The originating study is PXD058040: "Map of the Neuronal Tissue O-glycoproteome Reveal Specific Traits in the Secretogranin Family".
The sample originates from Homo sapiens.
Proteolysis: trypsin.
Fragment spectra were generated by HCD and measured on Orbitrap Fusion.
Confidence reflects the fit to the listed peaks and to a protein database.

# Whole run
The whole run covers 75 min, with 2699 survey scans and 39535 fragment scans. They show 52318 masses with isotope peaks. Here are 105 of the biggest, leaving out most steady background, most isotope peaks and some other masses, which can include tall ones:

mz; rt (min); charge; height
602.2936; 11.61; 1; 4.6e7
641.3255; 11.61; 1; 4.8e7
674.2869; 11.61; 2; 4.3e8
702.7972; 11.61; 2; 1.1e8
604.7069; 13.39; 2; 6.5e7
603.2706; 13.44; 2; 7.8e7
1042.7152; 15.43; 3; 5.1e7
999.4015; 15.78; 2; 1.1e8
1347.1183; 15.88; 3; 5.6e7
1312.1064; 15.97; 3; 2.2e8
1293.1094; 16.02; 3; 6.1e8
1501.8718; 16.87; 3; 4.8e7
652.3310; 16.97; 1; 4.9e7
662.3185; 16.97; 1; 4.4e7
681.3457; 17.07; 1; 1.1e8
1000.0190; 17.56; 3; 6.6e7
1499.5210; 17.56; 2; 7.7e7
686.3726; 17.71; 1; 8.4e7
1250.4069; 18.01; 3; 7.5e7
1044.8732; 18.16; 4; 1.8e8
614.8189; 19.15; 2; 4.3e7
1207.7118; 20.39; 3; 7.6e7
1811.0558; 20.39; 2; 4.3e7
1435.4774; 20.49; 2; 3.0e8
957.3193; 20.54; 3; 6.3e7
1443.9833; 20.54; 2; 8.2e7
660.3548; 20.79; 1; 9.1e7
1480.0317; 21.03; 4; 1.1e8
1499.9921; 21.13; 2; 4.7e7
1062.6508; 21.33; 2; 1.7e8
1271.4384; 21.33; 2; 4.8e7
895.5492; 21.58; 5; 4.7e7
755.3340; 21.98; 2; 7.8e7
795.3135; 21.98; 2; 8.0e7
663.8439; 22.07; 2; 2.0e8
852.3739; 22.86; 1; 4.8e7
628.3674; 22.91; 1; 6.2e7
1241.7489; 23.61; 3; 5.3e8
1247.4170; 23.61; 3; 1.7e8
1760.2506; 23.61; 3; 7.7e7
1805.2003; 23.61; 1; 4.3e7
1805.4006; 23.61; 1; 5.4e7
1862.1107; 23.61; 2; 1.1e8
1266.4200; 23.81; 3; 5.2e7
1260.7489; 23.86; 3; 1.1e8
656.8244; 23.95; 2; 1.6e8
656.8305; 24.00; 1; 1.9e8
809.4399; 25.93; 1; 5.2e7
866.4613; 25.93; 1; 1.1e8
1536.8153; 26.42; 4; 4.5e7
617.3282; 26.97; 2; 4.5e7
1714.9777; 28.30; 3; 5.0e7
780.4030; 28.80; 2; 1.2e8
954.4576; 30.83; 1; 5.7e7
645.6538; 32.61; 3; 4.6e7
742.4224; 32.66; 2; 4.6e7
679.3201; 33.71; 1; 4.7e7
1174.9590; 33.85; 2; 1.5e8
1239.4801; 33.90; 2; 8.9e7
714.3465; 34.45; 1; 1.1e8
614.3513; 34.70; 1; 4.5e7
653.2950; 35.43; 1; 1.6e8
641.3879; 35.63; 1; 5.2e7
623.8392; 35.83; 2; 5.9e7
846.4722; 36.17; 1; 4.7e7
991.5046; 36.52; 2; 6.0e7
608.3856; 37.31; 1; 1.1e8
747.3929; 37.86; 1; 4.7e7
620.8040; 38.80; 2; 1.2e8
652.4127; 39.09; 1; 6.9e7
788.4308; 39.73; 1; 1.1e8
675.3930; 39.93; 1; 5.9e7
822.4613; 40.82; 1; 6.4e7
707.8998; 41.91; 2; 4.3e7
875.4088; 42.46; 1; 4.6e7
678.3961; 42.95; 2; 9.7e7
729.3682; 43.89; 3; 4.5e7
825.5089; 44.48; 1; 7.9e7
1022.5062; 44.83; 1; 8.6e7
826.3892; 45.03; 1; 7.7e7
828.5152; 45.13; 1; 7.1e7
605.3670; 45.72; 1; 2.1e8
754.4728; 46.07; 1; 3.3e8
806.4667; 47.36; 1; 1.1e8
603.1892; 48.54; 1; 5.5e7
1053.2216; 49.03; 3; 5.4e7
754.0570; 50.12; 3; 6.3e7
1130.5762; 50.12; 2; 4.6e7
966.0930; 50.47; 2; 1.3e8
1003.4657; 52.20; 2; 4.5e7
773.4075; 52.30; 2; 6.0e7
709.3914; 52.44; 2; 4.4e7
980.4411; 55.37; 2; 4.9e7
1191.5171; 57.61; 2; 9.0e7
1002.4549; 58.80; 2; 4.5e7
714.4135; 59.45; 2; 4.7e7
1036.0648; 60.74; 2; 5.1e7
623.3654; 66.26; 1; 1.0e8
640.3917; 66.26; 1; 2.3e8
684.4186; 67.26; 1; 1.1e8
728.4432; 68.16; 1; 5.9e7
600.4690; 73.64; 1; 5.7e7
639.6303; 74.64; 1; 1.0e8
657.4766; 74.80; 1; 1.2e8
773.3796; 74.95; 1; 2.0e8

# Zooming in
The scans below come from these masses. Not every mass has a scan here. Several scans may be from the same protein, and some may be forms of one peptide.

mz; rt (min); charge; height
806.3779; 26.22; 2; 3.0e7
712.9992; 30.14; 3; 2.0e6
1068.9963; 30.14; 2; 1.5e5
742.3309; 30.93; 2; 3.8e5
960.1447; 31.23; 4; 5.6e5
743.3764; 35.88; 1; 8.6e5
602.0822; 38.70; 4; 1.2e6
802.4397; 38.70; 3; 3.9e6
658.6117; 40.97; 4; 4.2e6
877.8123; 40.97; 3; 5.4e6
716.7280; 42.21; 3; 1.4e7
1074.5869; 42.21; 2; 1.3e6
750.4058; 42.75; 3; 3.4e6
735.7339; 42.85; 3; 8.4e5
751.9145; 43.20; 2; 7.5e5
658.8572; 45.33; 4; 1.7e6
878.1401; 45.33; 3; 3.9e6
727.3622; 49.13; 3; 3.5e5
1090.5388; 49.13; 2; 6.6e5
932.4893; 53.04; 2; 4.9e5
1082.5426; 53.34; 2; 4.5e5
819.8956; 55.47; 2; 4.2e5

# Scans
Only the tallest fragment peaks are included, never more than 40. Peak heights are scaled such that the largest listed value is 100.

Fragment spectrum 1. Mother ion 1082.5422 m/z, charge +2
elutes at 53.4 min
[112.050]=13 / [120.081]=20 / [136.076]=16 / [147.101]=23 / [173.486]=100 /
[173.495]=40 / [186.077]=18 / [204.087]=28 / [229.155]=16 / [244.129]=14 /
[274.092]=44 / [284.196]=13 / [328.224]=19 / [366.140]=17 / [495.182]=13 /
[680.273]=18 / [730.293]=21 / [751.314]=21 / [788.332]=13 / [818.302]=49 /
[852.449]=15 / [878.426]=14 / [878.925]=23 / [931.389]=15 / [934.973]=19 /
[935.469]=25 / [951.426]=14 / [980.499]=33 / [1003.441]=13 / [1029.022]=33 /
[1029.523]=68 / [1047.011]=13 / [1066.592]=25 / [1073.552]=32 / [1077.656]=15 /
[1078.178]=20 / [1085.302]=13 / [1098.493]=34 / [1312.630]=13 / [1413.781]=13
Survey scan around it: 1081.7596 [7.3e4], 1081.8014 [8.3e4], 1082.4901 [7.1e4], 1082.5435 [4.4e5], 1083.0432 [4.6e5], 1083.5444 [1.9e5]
Putative peptide: QVEGKNPVTIFSLATNEMW (confidence 75%) or another sequence or form (confidence 25%)
Protein: Single-stranded DNA-binding protein, mitochondrial (SSBP1, Q04837), if the peptide is right
Fragment matches: 120.081: imm(F) | 680.273: y5+ | 751.314: y6+ | 852.449: b8+ | 951.426: y8+ | 980.499: b18++ | 1066.592: b10+ | 1073.552: prec-H2O++ | 1098.493: y9+ | 1312.630: y11+ | 1413.781: b13+

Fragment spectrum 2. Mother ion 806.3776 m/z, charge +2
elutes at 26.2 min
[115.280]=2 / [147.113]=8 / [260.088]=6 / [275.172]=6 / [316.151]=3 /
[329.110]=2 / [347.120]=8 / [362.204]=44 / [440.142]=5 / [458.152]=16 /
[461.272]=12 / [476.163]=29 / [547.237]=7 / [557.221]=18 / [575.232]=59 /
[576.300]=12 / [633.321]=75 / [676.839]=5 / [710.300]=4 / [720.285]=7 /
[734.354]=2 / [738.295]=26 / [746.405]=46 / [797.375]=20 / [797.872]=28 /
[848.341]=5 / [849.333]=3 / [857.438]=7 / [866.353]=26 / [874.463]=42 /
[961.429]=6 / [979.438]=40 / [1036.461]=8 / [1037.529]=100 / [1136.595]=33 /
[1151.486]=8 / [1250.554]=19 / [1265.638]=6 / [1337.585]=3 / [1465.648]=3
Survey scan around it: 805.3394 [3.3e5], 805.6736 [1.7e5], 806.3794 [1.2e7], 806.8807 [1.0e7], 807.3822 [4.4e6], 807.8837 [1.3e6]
Putative peptide: SGDSEVYQLGDVSQK (confidence 99%)
Protein: Single-stranded DNA-binding protein, mitochondrial (SSBP1, Q04837)
Fragment matches: 147.113: y1+ | 260.088: b3+ | 275.172: y2+ | 316.151: SEV internal | 329.110: b4-H2O+ | 347.120: b4+ | 362.204: y3+ | 458.152: b5-H2O+ | 461.272: y4+ | 476.163: b5+ | 547.237: a6+ | 557.221: b6-H2O+ | 575.232: b6+ | 576.300: y5+ | 633.321: y6+ | 676.839: y12++ | 710.300: a7+ | 720.285: b7-H2O+ | 734.354: y13++ | 738.295: b7+ | 746.405: y7+ | 797.375: prec-H2O++ | 797.872: prec-NH3++ | 848.341: b8-H2O+ | 849.333: b8-NH3+ | 857.438: y8-NH3+ | 866.353: b8+ | 874.463: y8+ | 961.429: b9-H2O+ | 979.438: b9+ | 1036.461: b10+ | 1037.529: y9+ | 1136.595: y10+ | 1151.486: b11+ | 1250.554: b12+ | 1265.638: y11+ | 1337.585: b13+ | 1465.648: b14+

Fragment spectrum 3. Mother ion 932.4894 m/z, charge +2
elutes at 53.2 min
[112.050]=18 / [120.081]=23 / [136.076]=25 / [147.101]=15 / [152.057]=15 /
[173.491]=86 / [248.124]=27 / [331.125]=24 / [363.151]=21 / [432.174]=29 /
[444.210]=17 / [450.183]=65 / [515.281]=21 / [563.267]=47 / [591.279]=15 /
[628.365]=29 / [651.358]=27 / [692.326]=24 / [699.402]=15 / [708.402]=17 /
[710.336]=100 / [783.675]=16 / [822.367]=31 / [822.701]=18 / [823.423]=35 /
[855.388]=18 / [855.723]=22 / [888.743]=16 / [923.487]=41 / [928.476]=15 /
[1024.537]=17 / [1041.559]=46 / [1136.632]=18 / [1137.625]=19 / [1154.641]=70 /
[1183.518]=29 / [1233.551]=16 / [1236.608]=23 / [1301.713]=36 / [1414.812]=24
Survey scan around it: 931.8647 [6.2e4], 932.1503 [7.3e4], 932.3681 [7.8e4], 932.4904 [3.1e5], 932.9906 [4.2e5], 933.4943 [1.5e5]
Putative peptide: QATTIIADNIIFLSDQT (confidence 99%)
Protein: Single-stranded DNA-binding protein, mitochondrial (SSBP1, Q04837)
Fragment matches: 120.081: imm(F) | 248.124: y2+ | 331.125: SDQ internal | 363.151: y3+ | 432.174: y4-H2O+ | 444.210: LSDQ internal | 450.183: y4+ | 515.281: b5+ | 563.267: y5+ | 628.365: b6+ | 692.326: y6-H2O+ | 699.402: b7+ | 710.336: y6+ | 823.423: y7+ | 923.487: prec-H2O++ | 928.476: b9+ | 1024.537: b10-NH3+ | 1041.559: b10+ | 1136.632: b11-H2O+ | 1137.625: b11-NH3+ | 1154.641: b11+ | 1236.608: y11+ | 1301.713: b12+

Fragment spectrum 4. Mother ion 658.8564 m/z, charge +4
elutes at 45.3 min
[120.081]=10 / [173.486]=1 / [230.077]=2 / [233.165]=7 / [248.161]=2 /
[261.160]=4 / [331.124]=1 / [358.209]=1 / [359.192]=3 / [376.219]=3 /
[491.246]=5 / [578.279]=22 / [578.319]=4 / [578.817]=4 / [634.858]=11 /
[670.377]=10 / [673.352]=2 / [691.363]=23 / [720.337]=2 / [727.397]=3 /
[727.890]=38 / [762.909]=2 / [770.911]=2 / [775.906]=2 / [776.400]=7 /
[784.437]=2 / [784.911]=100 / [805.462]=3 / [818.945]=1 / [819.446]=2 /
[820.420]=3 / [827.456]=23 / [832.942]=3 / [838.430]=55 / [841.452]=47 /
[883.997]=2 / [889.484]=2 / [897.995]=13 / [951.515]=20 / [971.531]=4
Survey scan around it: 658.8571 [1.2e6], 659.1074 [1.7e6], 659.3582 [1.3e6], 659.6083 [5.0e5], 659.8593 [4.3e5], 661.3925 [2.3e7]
Putative peptide: N(+0.98)NVRRQATTIIADNIIFLSDQTK (confidence 55%) or NN(+0.98)VRRQATTIIADNIIFLSDQTK (confidence 40%)
The peaks do not settle the modification site.
Protein: Single-stranded DNA-binding protein, mitochondrial (SSBP1, Q04837)
Fragment matches (first sequence): 120.081: imm(F) | 230.077: b2+ | 233.165: IF-CO internal | 248.161: y2+ | 261.160: IF internal | 331.124: SDQ internal | 358.209: y3-H2O+ | 359.192: y3-NH3+ | 376.219: y3+ | 491.246: y4+ | 578.279: y5+ | 578.319: b10++ | 578.817: b10++ isotope | 634.858: b11++ | 670.377: b12++ | 673.352: y6-H2O+ | 691.363: y6+ | 727.890: b13++ | 775.906: b14-H2O++ | 776.400: b14-NH3++ | 784.911: b14++ | 820.420: y7-H2O+ | 832.942: b15-NH3++ | 838.430: y7+ | 841.452: b15++ | 889.484: b16-NH3++ | 897.995: b16++ | 951.515: y8+ | 971.531: b17++

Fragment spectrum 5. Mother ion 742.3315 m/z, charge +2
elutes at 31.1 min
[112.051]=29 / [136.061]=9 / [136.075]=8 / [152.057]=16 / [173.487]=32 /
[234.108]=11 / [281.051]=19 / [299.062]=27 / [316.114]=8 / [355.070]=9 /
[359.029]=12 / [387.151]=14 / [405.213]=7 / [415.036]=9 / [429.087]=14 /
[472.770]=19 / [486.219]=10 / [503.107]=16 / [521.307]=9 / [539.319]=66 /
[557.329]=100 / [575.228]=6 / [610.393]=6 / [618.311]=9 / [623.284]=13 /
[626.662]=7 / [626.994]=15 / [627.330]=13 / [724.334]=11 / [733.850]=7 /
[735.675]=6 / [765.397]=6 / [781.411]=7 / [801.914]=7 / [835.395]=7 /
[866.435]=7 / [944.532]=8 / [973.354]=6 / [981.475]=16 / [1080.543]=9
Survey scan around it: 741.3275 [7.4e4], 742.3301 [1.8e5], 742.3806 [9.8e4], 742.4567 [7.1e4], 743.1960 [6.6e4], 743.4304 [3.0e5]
Against scan 2, the neutral mass is about 128.09 Da lighter. The peaks in common include scan 2's b6+. Shifted by that mass: scan 2's y3+ to 234.108 (y2+ here), y7+ to 618.311 (y6+ here).
Putative peptide: SGDSEVYQLGDVSQ (confidence 60%) or another sequence or form (confidence 40%)
Protein: Single-stranded DNA-binding protein, mitochondrial (SSBP1, Q04837), if the peptide is right
Fragment matches: 136.075: imm(Y) | 234.108: y2+ | 575.228: b6+ | 618.311: y6+

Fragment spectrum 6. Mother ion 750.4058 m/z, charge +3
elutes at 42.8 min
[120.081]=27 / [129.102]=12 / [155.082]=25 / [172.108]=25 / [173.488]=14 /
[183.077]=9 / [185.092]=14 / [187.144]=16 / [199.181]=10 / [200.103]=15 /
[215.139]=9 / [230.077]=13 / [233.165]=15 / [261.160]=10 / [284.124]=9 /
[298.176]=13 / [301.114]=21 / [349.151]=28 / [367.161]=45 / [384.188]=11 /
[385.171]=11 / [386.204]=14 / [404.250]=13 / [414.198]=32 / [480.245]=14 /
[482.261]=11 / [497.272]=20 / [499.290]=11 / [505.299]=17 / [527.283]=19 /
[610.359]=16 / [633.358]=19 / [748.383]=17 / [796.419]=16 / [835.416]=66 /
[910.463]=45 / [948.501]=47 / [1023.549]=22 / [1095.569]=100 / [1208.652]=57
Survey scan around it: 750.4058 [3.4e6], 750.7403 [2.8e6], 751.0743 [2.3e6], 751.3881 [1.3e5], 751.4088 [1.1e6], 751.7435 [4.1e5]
Against scan 3, this peptide measures about 385.23 Da heavier. Shifted by that mass: that scan's y2+ to 633.358 (y5+ here), y3+ to 748.383 (y6+ here), y4+ to 835.416 (y7+ here), y5+ to 948.501 (y8+ here), y6+ to 1095.569 (y9+ here).
Putative peptide: QATTIIADNIIFLSDQTKEK (confidence 90%)
Protein: Single-stranded DNA-binding protein, mitochondrial (SSBP1, Q04837)
Fragment matches: 120.081: imm(F) | 129.102: y1-H2O+ | 172.108: a2+ | 183.077: b2-NH3+ | 187.144: TI-CO internal | 200.103: b2+ | 215.139: TI internal | 230.077: DN internal | 233.165: IF-CO internal | 261.160: IF internal | 284.124: b3-NH3+ | 301.114: ADN internal | 384.188: b4-H2O+ | 385.171: b4-NH3+ | 404.250: y3+ | 414.198: IADN internal | 497.272: b5-H2O+ | 505.299: y4+ | 610.359: b6-H2O+ | 633.358: y5+ | 748.383: y6+ | 796.419: b8-H2O+ | 835.416: y7+ | 910.463: b9-H2O+ | 948.501: y8+ | 1023.549: b10-H2O+ | 1095.569: y9+ | 1208.652: y10+

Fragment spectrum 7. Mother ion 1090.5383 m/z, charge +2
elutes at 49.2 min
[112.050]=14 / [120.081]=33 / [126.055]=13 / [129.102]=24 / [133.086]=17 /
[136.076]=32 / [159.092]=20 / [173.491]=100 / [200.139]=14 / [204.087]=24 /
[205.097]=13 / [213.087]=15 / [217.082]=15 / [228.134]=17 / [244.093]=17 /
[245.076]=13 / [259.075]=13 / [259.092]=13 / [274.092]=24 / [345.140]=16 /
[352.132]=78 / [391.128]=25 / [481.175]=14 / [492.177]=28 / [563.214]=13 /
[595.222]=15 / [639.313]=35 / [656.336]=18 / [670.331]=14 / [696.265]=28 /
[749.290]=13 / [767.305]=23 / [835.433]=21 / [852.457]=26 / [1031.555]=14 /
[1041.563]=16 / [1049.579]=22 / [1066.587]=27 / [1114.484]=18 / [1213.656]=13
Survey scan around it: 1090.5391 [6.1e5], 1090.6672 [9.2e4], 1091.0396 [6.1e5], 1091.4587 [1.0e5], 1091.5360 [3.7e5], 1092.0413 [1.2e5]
Putative peptide: QVEGKNPVTIFSLATNEM(+15.99)W (confidence 98%)
Protein: Single-stranded DNA-binding protein, mitochondrial (SSBP1, Q04837)
Fragment matches: 120.081: imm(F) | 159.092: imm(W) | 200.139: a2+ | 205.097: y1+ | 228.134: b2+ | 244.093: NE internal | 345.140: TNE internal | 352.132: y2+ | 391.128: NEM(+15.99) internal | 481.175: y3+ | 492.177: TNEM(+15.99) internal | 595.222: y4+ | 639.313: b6-NH3+ | 656.336: b6+ | 696.265: y5+ | 749.290: y6-H2O+ | 767.305: y6+ | 835.433: b8-NH3+ | 852.457: b8+ | 1066.587: b10+ | 1114.484: y9+ | 1213.656: b11+

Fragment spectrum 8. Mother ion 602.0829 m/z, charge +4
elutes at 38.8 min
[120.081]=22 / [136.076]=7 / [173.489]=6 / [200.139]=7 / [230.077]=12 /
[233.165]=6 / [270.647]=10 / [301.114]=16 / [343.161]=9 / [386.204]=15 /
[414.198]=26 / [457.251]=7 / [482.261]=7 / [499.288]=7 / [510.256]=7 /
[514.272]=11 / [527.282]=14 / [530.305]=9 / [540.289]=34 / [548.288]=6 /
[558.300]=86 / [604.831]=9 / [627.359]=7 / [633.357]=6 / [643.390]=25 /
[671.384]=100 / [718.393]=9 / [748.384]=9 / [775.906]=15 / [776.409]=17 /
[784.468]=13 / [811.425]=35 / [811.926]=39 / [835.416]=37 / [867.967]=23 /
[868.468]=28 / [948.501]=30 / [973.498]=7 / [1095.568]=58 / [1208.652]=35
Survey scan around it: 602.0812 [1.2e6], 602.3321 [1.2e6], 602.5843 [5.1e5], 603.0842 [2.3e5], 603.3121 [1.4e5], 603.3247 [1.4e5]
Relative to scan 6, the neutral mass is about 156.11 Da heavier. Shared peaks include that scan's y5+, y6+, y7+, y8+, y9+ and y10+.
Putative peptide: RQATTIIADNIIFLSDQTKEK (confidence 99%)
Protein: Single-stranded DNA-binding protein, mitochondrial (SSBP1, Q04837)
Fragment matches: 120.081: imm(F) | 230.077: DN internal | 270.647: b5-H2O++ | 301.114: ADN internal | 343.161: DNI internal | 414.198: IADN internal | 457.251: b4+ | 530.305: a5+ | 540.289: b5-H2O+ | 548.288: y9++ | 558.300: b5+ | 604.831: y10++ | 633.357: y5+ | 643.390: a6+ | 671.384: b6+ | 718.393: y12++ | 748.384: y6+ | 775.906: y13++ | 776.409: y13++ isotope | 784.468: b7+ | 811.425: y14++ | 811.926: y14++ isotope | 835.416: y7+ | 867.967: y15++ | 868.468: y15++ isotope | 948.501: y8+ | 1095.568: y9+ | 1208.652: y10+

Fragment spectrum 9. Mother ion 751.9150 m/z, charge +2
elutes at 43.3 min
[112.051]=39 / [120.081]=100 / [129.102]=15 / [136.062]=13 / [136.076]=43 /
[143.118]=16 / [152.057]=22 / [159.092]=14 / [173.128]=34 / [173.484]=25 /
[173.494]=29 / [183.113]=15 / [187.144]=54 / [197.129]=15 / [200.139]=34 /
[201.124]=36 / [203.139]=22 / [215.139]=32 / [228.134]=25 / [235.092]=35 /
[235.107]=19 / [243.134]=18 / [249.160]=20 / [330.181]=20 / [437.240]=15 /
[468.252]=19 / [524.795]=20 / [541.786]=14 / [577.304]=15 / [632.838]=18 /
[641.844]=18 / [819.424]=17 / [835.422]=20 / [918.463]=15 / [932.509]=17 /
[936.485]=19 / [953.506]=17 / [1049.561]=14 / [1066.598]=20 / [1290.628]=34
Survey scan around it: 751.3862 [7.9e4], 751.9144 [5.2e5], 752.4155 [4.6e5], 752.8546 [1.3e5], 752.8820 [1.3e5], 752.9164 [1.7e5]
Against scan 7, the neutral mass is about 677.25 Da lighter. Shared peaks include scan 7's b2+ and b10+. Moved by the same mass: scan 7's y9+ to 437.240 (y4+ here).
Putative peptide: QVEGKNPVTIFSLA (confidence 70%) or another sequence or form (confidence 30%)
Protein: Single-stranded DNA-binding protein, mitochondrial (SSBP1, Q04837), if the peptide is right
Fragment matches: 120.081: imm(F) | 200.139: a2+ | 203.139: y2+ | 228.134: b2+ | 437.240: y4+ | 468.252: b9-H2O++ | 524.795: b10-H2O++ | 641.844: b12-H2O++ | 936.485: b9-NH3+ | 953.506: b9+ | 1049.561: b10-NH3+ | 1066.598: b10+

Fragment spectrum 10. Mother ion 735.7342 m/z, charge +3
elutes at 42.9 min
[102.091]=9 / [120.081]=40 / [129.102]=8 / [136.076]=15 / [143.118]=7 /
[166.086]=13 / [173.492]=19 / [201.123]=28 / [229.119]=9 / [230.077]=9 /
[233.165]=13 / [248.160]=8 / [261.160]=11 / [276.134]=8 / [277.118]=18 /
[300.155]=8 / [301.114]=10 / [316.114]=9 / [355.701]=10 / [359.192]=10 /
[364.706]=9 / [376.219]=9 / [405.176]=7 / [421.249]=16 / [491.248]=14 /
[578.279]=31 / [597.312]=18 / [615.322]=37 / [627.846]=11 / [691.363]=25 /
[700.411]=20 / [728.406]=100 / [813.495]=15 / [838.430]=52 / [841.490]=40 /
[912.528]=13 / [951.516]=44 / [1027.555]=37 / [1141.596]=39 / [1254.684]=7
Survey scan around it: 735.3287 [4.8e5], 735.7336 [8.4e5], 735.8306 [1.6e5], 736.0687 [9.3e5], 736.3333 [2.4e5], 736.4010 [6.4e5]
Putative peptide: (+57.02)-RQATTIIADNIIFLSDQTK (confidence 55%) or another sequence or form (confidence 45%)
Protein: Single-stranded DNA-binding protein, mitochondrial (SSBP1, Q04837), if the peptide is right
Fragment matches: 120.081: imm(F) | 129.102: y1-H2O+ | 201.123: LS internal | 230.077: DN internal | 233.165: IF-CO internal | 248.160: y2+ | 261.160: IF internal | 300.155: IAD internal | 301.114: ADN internal | 355.701: b6-H2O++ | 359.192: y3-NH3+ | 364.706: b6++ | 376.219: y3+ | 421.249: b7++ | 491.248: y4+ | 578.279: y5+ | 597.312: b5-H2O+ | 615.322: b5+ | 627.846: b11++ | 691.363: y6+ | 700.411: a6+ | 728.406: b6+ | 813.495: a7+ | 838.430: y7+ | 841.490: b7+ | 912.528: b8+ | 951.516: y8+ | 1027.555: b9+ | 1141.596: b10+ | 1254.684: b11+

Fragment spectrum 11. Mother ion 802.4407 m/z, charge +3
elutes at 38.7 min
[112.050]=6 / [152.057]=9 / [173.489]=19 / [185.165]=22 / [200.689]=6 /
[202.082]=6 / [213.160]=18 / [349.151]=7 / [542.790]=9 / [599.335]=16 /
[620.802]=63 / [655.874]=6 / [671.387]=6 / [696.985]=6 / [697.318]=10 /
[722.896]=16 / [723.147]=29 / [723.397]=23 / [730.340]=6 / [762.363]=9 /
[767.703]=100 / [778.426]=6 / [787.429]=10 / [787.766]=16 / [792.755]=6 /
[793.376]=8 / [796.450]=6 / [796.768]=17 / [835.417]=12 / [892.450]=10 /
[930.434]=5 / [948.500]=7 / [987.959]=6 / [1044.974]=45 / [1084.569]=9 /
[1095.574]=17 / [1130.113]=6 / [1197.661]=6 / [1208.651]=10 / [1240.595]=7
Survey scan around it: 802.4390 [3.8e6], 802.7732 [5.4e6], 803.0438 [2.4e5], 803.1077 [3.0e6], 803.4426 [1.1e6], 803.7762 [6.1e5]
Same neutral mass as scan 8, in a different charge state and at about the same time. Shared peaks include that scan's b6+, y7+, y8+, y9+ and y10+.
Putative peptide: RQATTIIADNIIFLSDQTKEK (confidence 90%)
Protein: Single-stranded DNA-binding protein, mitochondrial (SSBP1, Q04837)
Fragment matches: 542.790: b10++ | 599.335: b11++ | 655.874: b12++ | 671.387: b6+ | 796.450: prec-H2O+++ | 796.768: prec-NH3+++ | 835.417: y7+ | 948.500: y8+ | 1084.569: b10+ | 1095.574: y9+ | 1130.113: b20++ | 1197.661: b11+ | 1208.651: y10+

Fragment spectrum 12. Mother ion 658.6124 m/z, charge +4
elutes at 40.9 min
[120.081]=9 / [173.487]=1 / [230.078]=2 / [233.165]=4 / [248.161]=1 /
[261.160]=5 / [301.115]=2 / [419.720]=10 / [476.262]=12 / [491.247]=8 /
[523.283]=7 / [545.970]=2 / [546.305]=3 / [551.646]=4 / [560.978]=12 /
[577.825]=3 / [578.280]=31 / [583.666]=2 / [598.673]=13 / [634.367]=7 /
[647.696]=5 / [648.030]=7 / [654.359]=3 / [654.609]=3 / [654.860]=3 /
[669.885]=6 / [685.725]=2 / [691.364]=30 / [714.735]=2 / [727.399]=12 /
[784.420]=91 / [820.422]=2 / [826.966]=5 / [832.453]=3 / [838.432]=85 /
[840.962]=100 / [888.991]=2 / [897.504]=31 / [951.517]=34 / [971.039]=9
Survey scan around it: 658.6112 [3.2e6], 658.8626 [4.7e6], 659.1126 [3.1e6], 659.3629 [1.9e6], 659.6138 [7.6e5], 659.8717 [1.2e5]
Putative peptide: NNVRRQATTIIADNIIFLSDQTK (confidence 99%)
Protein: Single-stranded DNA-binding protein, mitochondrial (SSBP1, Q04837)
Fragment matches: 120.081: imm(F) | 230.078: DN internal | 233.165: IF-CO internal | 248.161: y2+ | 261.160: IF internal | 301.115: ADN internal | 419.720: y7++ | 476.262: y8++ | 491.247: y4+ | 523.283: b14+++ | 560.978: b15+++ | 577.825: b10++ | 578.280: y5+ | 598.673: b16+++ | 634.367: b11++ | 647.696: b17+++ | 648.030: b17+++ isotope | 654.359: prec-NH3++++ | 654.609: prec-NH3++++ isotope | 654.860: prec-NH3++++ 2nd isotope | 669.885: b12++ | 691.364: y6+ | 727.399: b13++ | 784.420: b14++ | 820.422: y7-H2O+ | 832.453: b15-NH3++ | 838.432: y7+ | 840.962: b15++ | 888.991: b16-NH3++ | 897.504: b16++ | 951.517: y8+ | 971.039: b17++

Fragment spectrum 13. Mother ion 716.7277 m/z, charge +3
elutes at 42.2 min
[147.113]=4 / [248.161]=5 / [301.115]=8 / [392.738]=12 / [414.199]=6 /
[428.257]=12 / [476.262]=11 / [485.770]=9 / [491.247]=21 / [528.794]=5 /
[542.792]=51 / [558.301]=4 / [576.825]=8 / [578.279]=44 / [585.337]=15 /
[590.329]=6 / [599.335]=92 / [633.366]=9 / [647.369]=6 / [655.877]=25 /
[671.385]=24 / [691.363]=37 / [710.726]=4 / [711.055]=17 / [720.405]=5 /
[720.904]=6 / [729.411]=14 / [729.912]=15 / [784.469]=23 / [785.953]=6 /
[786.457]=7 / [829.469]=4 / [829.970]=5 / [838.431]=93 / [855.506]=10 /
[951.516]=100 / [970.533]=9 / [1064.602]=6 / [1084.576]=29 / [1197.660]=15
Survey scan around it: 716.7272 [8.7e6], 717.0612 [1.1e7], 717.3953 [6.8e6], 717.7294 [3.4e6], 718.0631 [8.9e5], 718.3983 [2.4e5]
Compared with scan 11, this peptide measures about 257.14 Da lighter. The peaks in common include scan 11's b6+, b10+, b10++, b11+, b11++ and b12++. Moved by the same mass: scan 11's y7+ to 578.279 (y5+ here), y8+ to 691.363 (y6+ here), y9+ to 838.431 (y7+ here), y10+ to 951.516 (y8+ here).
Putative peptide: RQATTIIADNIIFLSDQTK (confidence 99%)
Protein: Single-stranded DNA-binding protein, mitochondrial (SSBP1, Q04837)
Fragment matches: 147.113: y1+ | 248.161: y2+ | 301.115: ADN internal | 392.738: b7++ | 414.199: IADN internal | 428.257: b8++ | 476.262: y8++ | 485.770: b9++ | 491.247: y4+ | 542.792: b10++ | 558.301: b5+ | 578.279: y5+ | 590.329: b11-H2O++ | 599.335: b11++ | 647.369: b12-NH3++ | 655.877: b12++ | 671.385: b6+ | 691.363: y6+ | 710.726: prec-H2O+++ | 711.055: prec-NH3+++ | 720.405: b13-H2O++ | 720.904: b13-NH3++ | 729.411: b13++ | 729.912: b13++ isotope | 784.469: b7+ | 785.953: b14++ | 786.457: b14++ isotope | 829.469: b15++ | 829.970: b15++ isotope | 838.431: y7+ | 855.506: b8+ | 951.516: y8+ | 970.533: b9+ | 1064.602: y9+ | 1084.576: b10+ | 1197.660: b11+

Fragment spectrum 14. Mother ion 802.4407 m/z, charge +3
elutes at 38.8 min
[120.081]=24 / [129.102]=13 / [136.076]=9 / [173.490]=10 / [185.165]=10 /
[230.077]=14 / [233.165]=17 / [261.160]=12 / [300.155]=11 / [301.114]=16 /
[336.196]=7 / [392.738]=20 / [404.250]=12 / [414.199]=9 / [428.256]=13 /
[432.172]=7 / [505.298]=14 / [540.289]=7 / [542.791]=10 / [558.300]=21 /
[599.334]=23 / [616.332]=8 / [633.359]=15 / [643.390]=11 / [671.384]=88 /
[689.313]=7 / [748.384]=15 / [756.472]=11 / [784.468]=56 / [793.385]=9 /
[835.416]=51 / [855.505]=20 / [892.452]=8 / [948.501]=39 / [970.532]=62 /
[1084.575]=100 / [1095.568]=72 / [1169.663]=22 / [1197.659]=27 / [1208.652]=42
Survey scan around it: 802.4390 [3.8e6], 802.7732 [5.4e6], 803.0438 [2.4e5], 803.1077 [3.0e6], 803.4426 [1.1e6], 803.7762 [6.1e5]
Same precursor as scan 11 and at about the same time. Shared peaks include scan 11's b10+, b10++, b11+, b11++, y7+, y8+, y9+ and y10+.
Putative peptide: RQATTIIADNIIFLSDQTKEK (confidence 99%)
Protein: Single-stranded DNA-binding protein, mitochondrial (SSBP1, Q04837)
Fragment matches: 120.081: imm(F) | 129.102: y1-H2O+ | 230.077: DN internal | 233.165: IF-CO internal | 261.160: IF internal | 300.155: IAD internal | 301.114: ADN internal | 336.196: b6++ | 392.738: b7++ | 404.250: y3+ | 414.199: IADN internal | 428.256: b8++ | 432.172: SDQT internal | 505.298: y4+ | 540.289: b5-H2O+ | 542.791: b10++ | 558.300: b5+ | 599.334: b11++ | 616.332: y5-NH3+ | 633.359: y5+ | 643.390: a6+ | 671.384: b6+ | 748.384: y6+ | 756.472: a7+ | 784.468: b7+ | 835.416: y7+ | 855.505: b8+ | 948.501: y8+ | 970.532: b9+ | 1084.575: b10+ | 1095.568: y9+ | 1169.663: a11+ | 1197.659: b11+ | 1208.652: y10+

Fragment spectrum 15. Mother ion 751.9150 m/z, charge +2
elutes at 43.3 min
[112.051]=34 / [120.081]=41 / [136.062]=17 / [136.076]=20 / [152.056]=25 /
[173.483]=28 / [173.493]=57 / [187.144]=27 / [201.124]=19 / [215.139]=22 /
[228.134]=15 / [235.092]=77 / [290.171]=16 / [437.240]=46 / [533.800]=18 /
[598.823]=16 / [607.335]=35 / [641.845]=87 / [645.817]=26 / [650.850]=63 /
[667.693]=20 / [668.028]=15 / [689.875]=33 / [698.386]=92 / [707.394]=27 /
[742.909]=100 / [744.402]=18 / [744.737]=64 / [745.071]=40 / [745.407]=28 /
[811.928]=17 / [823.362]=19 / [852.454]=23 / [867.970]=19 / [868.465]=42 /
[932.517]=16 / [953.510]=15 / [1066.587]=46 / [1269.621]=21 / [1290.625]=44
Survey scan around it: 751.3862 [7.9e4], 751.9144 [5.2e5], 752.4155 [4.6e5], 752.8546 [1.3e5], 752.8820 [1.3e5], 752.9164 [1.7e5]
Against scan 7, the neutral mass is about 677.25 Da lighter. Shared peaks include that scan's b2+, b8+ and b10+. Moved by the same mass: scan 7's y9+ to 437.240 (y4+ here).
Putative peptide: QVEGKNPVTIFSLA (confidence 99%)
Protein: Single-stranded DNA-binding protein, mitochondrial (SSBP1, Q04837)
Fragment matches: 120.081: imm(F) | 187.144: TI-CO internal | 201.124: VT internal | 215.139: TI internal | 228.134: b2+ | 290.171: y3+ | 437.240: y4+ | 533.800: b10++ | 598.823: b11-NH3++ | 607.335: b11++ | 641.845: b12-H2O++ | 650.850: b12++ | 698.386: b13-H2O++ | 707.394: b13++ | 742.909: prec-H2O++ | 852.454: b8+ | 953.510: b9+ | 1066.587: b10+

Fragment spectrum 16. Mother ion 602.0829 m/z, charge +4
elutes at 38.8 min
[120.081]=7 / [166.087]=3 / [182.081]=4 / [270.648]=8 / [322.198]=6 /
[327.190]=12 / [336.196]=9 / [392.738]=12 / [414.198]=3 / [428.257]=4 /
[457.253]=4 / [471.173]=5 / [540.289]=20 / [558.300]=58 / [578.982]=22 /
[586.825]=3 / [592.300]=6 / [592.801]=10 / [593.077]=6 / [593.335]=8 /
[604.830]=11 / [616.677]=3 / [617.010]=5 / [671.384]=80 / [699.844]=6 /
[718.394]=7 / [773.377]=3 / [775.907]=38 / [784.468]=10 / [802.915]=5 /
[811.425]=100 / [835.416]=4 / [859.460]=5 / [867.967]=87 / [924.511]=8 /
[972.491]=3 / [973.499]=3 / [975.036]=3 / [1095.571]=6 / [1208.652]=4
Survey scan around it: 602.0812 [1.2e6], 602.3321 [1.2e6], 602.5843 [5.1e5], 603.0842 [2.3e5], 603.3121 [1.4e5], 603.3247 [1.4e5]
Same precursor as scan 8 and at about the same time. Recurring here: that scan's y7+, y9+, y10+, y10++, y12++, y13++, y14++ and y15++.
Putative peptide: RQATTIIADNIIFLSDQTKEK (confidence 90%)
Protein: Single-stranded DNA-binding protein, mitochondrial (SSBP1, Q04837)
Fragment matches: 120.081: imm(F) | 270.648: b5-H2O++ | 327.190: b6-H2O++ | 336.196: b6++ | 392.738: b7++ | 414.198: IADN internal | 428.257: b8++ | 457.253: b4+ | 540.289: b5-H2O+ | 558.300: b5+ | 578.982: y15+++ | 604.830: y10++ | 616.677: y16+++ | 617.010: y16+++ isotope | 671.384: b6+ | 718.394: y12++ | 775.907: y13++ | 784.468: b7+ | 802.915: y14-NH3++ | 811.425: y14++ | 835.416: y7+ | 859.460: y15-NH3++ | 867.967: y15++ | 924.511: y16++ | 975.036: y17++ | 1095.571: y9+ | 1208.652: y10+

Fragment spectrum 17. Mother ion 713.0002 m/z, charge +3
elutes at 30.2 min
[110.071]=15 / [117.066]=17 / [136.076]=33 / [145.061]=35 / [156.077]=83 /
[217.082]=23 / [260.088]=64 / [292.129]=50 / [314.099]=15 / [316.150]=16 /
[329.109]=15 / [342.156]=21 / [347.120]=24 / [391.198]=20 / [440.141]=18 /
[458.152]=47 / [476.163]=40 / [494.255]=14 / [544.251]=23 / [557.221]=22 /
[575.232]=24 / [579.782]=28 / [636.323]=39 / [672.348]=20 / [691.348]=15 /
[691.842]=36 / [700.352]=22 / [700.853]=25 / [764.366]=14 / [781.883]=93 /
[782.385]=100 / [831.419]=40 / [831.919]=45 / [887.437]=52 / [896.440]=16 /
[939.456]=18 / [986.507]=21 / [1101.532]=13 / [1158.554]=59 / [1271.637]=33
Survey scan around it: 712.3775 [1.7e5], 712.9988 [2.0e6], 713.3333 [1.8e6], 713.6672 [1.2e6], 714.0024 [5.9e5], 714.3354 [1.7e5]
Against scan 2, this peptide measures about 525.24 Da heavier. Recurring here: scan 2's b3+, b4+, b5+ and b6+. Shifted by that mass: scan 2's y1+ to 672.348 (y5+ here), y3+ to 887.437 (y7+ here), y4+ to 986.507 (y8+ here), y5+ to 1101.532 (y9+ here), y6+ to 1158.554 (y10+ here).
Putative peptide: SGDSEVYQLGDVSQKTTWH (confidence 99%)
Protein: Single-stranded DNA-binding protein, mitochondrial (SSBP1, Q04837)
Fragment matches: 110.071: imm(H) | 117.066: a2+ | 136.076: imm(Y) | 145.061: b2+ | 156.077: y1+ | 217.082: SE internal | 260.088: b3+ | 292.129: YQ internal | 316.150: SEV internal | 329.109: b4-H2O+ | 342.156: y2+ | 347.120: b4+ | 391.198: VYQ internal | 458.152: b5-H2O+ | 476.163: b5+ | 544.251: y4+ | 557.221: b6-H2O+ | 575.232: b6+ | 579.782: y10++ | 636.323: y11++ | 672.348: y5+ | 691.348: y12-H2O++ | 691.842: y12-NH3++ | 700.352: y12++ | 700.853: y12++ isotope | 781.883: y13++ | 782.385: y13++ isotope | 831.419: y14++ | 831.919: y14++ isotope | 887.437: y7+ | 939.456: y16++ | 986.507: y8+ | 1101.532: y9+ | 1158.554: y10+ | 1271.637: y11+

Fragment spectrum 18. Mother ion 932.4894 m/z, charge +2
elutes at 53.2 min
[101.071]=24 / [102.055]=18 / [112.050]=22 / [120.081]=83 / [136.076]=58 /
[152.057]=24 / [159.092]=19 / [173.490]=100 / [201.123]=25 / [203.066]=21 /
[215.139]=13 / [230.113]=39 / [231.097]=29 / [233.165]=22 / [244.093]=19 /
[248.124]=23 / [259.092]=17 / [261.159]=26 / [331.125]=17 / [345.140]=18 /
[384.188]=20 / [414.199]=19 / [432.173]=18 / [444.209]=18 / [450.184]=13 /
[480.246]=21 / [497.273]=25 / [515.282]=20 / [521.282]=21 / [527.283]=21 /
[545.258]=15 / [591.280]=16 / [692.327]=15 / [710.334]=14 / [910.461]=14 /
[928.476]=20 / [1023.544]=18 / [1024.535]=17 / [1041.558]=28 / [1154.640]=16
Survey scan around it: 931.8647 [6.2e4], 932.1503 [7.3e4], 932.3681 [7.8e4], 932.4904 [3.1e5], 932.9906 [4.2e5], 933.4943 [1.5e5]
The same precursor as scan 3 and at about the same time. Recurring here: scan 3's b5+, b9+, b10+, b11+, y2+, y4+ and y6+.
Putative peptide: QATTIIADNIIFLSDQT (confidence 90%)
Protein: Single-stranded DNA-binding protein, mitochondrial (SSBP1, Q04837)
Fragment matches: 101.071: a1+ | 102.055: y1-H2O+ | 120.081: imm(F) | 201.123: LS internal | 203.066: SD internal | 215.139: TI internal | 230.113: y2-H2O+ | 231.097: y2-NH3+ | 233.165: IF-CO internal | 244.093: DQ internal | 248.124: y2+ | 261.159: IF internal | 331.125: SDQ internal | 345.140: y3-H2O+ | 384.188: b4-H2O+ | 414.199: IADN internal | 432.173: y4-H2O+ | 444.209: LSDQ internal | 450.184: y4+ | 497.273: b5-H2O+ | 515.282: b5+ | 545.258: y5-H2O+ | 692.327: y6-H2O+ | 710.334: y6+ | 910.461: b9-H2O+ | 928.476: b9+ | 1023.544: b10-H2O+ | 1024.535: b10-NH3+ | 1041.558: b10+ | 1154.640: b11+

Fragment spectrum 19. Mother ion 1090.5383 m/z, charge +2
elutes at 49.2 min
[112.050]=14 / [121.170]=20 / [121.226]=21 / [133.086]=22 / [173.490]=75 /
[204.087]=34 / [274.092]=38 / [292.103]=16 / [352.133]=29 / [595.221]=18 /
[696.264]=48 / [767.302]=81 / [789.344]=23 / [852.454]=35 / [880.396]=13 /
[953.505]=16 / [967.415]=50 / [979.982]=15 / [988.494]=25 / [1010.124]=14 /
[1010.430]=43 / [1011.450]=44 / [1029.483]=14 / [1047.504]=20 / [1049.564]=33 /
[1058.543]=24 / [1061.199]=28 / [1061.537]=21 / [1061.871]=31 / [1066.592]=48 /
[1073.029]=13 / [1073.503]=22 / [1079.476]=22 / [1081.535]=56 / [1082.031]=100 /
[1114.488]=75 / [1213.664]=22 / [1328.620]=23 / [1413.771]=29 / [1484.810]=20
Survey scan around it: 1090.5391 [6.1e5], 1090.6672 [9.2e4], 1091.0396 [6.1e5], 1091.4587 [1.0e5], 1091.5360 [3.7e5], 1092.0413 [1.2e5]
The same precursor as scan 7 and at about the same time. The peaks in common include that scan's b8+, b10+, b11+, y2+, y4+, y5+, y6+ and y9+.
Putative peptide: QVEGKNPVTIFSLATNEM(+15.99)W (confidence 98%)
Protein: Single-stranded DNA-binding protein, mitochondrial (SSBP1, Q04837)
Fragment matches: 352.133: y2+ | 595.221: y4+ | 696.264: y5+ | 767.302: y6+ | 852.454: b8+ | 880.396: y7+ | 953.505: b9+ | 967.415: y8+ | 979.982: b18-NH3++ | 988.494: b18++ | 1049.564: b10-NH3+ | 1058.543: prec-CH4SO++ | 1066.592: b10+ | 1081.535: prec-H2O++ | 1082.031: prec-NH3++ | 1114.488: y9+ | 1213.664: b11+ | 1328.620: y11+ | 1413.771: b13+ | 1484.810: b14+

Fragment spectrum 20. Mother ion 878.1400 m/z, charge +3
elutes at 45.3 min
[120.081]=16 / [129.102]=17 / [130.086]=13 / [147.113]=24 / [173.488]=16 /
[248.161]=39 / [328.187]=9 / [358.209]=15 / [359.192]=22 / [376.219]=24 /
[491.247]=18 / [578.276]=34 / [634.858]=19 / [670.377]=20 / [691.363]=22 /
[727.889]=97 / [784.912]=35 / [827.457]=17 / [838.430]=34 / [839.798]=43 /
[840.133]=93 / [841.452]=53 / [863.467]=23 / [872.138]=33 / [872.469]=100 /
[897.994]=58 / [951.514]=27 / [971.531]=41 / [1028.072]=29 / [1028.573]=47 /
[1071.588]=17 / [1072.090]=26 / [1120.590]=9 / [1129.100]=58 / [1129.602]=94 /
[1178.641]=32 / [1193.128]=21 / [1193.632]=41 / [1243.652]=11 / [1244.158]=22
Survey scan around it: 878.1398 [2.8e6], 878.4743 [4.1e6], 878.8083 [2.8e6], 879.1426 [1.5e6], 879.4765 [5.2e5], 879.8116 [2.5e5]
Relative to scan 12, the neutral mass is about 0.98 Da heavier. Shared peaks include that scan's y2+, y4+, y5+, y6+, y7+ and y8+. Moved by the same mass, divided by the ion's charge: scan 12's b11++ to 634.858, b12++ to 670.377, b13++ to 727.889, b14++ to 784.912, b15++ to 841.452.
Putative peptide: NN(+0.98)VRRQATTIIADNIIFLSDQTK (confidence 50%) or N(+0.98)NVRRQATTIIADNIIFLSDQTK (confidence 30%) or NNVRRQ(+0.98)ATTIIADNIIFLSDQTK (confidence 5%)
The peaks do not settle the modification site.
Protein: Single-stranded DNA-binding protein, mitochondrial (SSBP1, Q04837)
Fragment matches (first sequence): 120.081: imm(F) | 129.102: y1-H2O+ | 130.086: y1-NH3+ | 147.113: y1+ | 248.161: y2+ | 358.209: y3-H2O+ | 359.192: y3-NH3+ | 376.219: y3+ | 491.247: y4+ | 578.276: y5+ | 634.858: b11++ | 670.377: b12++ | 691.363: y6+ | 727.889: b13++ | 784.912: b14++ | 838.430: y7+ | 841.452: b15++ | 872.138: prec-H2O+++ | 872.469: prec-NH3+++ | 897.994: b16++ | 951.514: y8+ | 971.531: b17++ | 1028.072: b18++ | 1028.573: b18++ isotope | 1071.588: b19++ | 1072.090: b19++ isotope | 1120.590: b20-NH3++ | 1129.100: b20++ | 1129.602: b20++ isotope | 1178.641: y10+ | 1193.128: b21++ | 1193.632: b21++ isotope | 1243.652: b22++ | 1244.158: b22++ isotope

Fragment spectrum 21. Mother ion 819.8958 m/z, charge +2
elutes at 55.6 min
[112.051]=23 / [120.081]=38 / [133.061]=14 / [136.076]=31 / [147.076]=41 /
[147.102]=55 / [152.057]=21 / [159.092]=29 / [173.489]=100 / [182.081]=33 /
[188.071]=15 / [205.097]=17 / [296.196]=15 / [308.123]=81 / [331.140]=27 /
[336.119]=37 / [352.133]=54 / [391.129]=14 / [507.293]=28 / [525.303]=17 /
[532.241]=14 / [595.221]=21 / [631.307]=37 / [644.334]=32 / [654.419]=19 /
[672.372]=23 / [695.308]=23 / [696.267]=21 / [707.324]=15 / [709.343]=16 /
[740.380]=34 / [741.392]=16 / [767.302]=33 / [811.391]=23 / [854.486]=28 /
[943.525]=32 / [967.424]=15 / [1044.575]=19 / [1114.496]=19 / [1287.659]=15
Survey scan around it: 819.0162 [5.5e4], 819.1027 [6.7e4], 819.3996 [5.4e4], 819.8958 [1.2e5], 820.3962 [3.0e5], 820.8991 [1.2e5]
Compared with scan 7, the neutral mass is about 541.28 Da lighter. Shared peaks include that scan's y1+, y2+, y4+, y5+, y6+ and y9+. Shifted by that mass: scan 7's b10+ to 525.303 (b5+ here), b11+ to 672.372 (b6+ here).
Putative peptide: NPVTIFSLATNEM(+15.99)W (confidence 99%)
Protein: Single-stranded DNA-binding protein, mitochondrial (SSBP1, Q04837)
Fragment matches: 120.081: imm(F) | 159.092: imm(W) | 205.097: y1+ | 352.133: y2+ | 391.129: NEM(+15.99) internal | 507.293: b5-H2O+ | 525.303: b5+ | 595.221: y4+ | 672.372: b6+ | 696.267: y5+ | 741.392: b7-H2O+ | 767.302: y6+ | 811.391: prec-NH3++ | 854.486: b8-H2O+ | 943.525: b9+ | 967.424: y8+ | 1044.575: b10+ | 1114.496: y9+ | 1287.659: b12+

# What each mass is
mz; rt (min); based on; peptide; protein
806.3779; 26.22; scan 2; SGDSEVYQLGDVSQK; SSBP1
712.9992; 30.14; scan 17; SGDSEVYQLGDVSQKTTWH; SSBP1
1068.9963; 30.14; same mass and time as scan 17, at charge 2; SGDSEVYQLGDVSQKTTWH; SSBP1
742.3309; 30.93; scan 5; SGDSEVYQLGDVSQ (uncertain); SSBP1, if the peptide is right
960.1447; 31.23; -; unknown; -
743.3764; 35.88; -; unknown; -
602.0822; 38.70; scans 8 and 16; RQATTIIADNIIFLSDQTKEK; SSBP1
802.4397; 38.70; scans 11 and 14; RQATTIIADNIIFLSDQTKEK; SSBP1
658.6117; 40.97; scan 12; NNVRRQATTIIADNIIFLSDQTK; SSBP1
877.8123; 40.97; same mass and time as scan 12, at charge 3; NNVRRQATTIIADNIIFLSDQTK; SSBP1
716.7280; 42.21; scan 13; RQATTIIADNIIFLSDQTK; SSBP1
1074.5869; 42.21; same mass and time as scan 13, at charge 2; RQATTIIADNIIFLSDQTK; SSBP1
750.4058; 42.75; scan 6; QATTIIADNIIFLSDQTKEK; SSBP1
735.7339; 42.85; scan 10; (+57.02)-RQATTIIADNIIFLSDQTK (uncertain); SSBP1, if the peptide is right
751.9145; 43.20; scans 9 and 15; QVEGKNPVTIFSLA; SSBP1
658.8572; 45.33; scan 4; N(+0.98)NVRRQATTIIADNIIFLSDQTK (site uncertain); SSBP1
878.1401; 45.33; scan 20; NN(+0.98)VRRQATTIIADNIIFLSDQTK (site uncertain); SSBP1
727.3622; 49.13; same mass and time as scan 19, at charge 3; QVEGKNPVTIFSLATNEM(+15.99)W; SSBP1
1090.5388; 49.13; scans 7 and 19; QVEGKNPVTIFSLATNEM(+15.99)W; SSBP1
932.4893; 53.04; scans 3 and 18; QATTIIADNIIFLSDQT; SSBP1
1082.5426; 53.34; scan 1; QVEGKNPVTIFSLATNEMW (uncertain); SSBP1, if the peptide is right
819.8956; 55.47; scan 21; NPVTIFSLATNEM(+15.99)W; SSBP1

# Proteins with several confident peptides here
- Scans 2, 3, 4, 6, 7, 8, 11, 12, 13, 14, 15, 16, 17, 18, 19, 20 and 21: 10 peptides of Single-stranded DNA-binding protein, mitochondrial (SSBP1, Q04837). These scans cover residues 47-65, 67-85 and 123-147 of its 148 residues. Scans 1, 5, 9 and 10 may belong here too.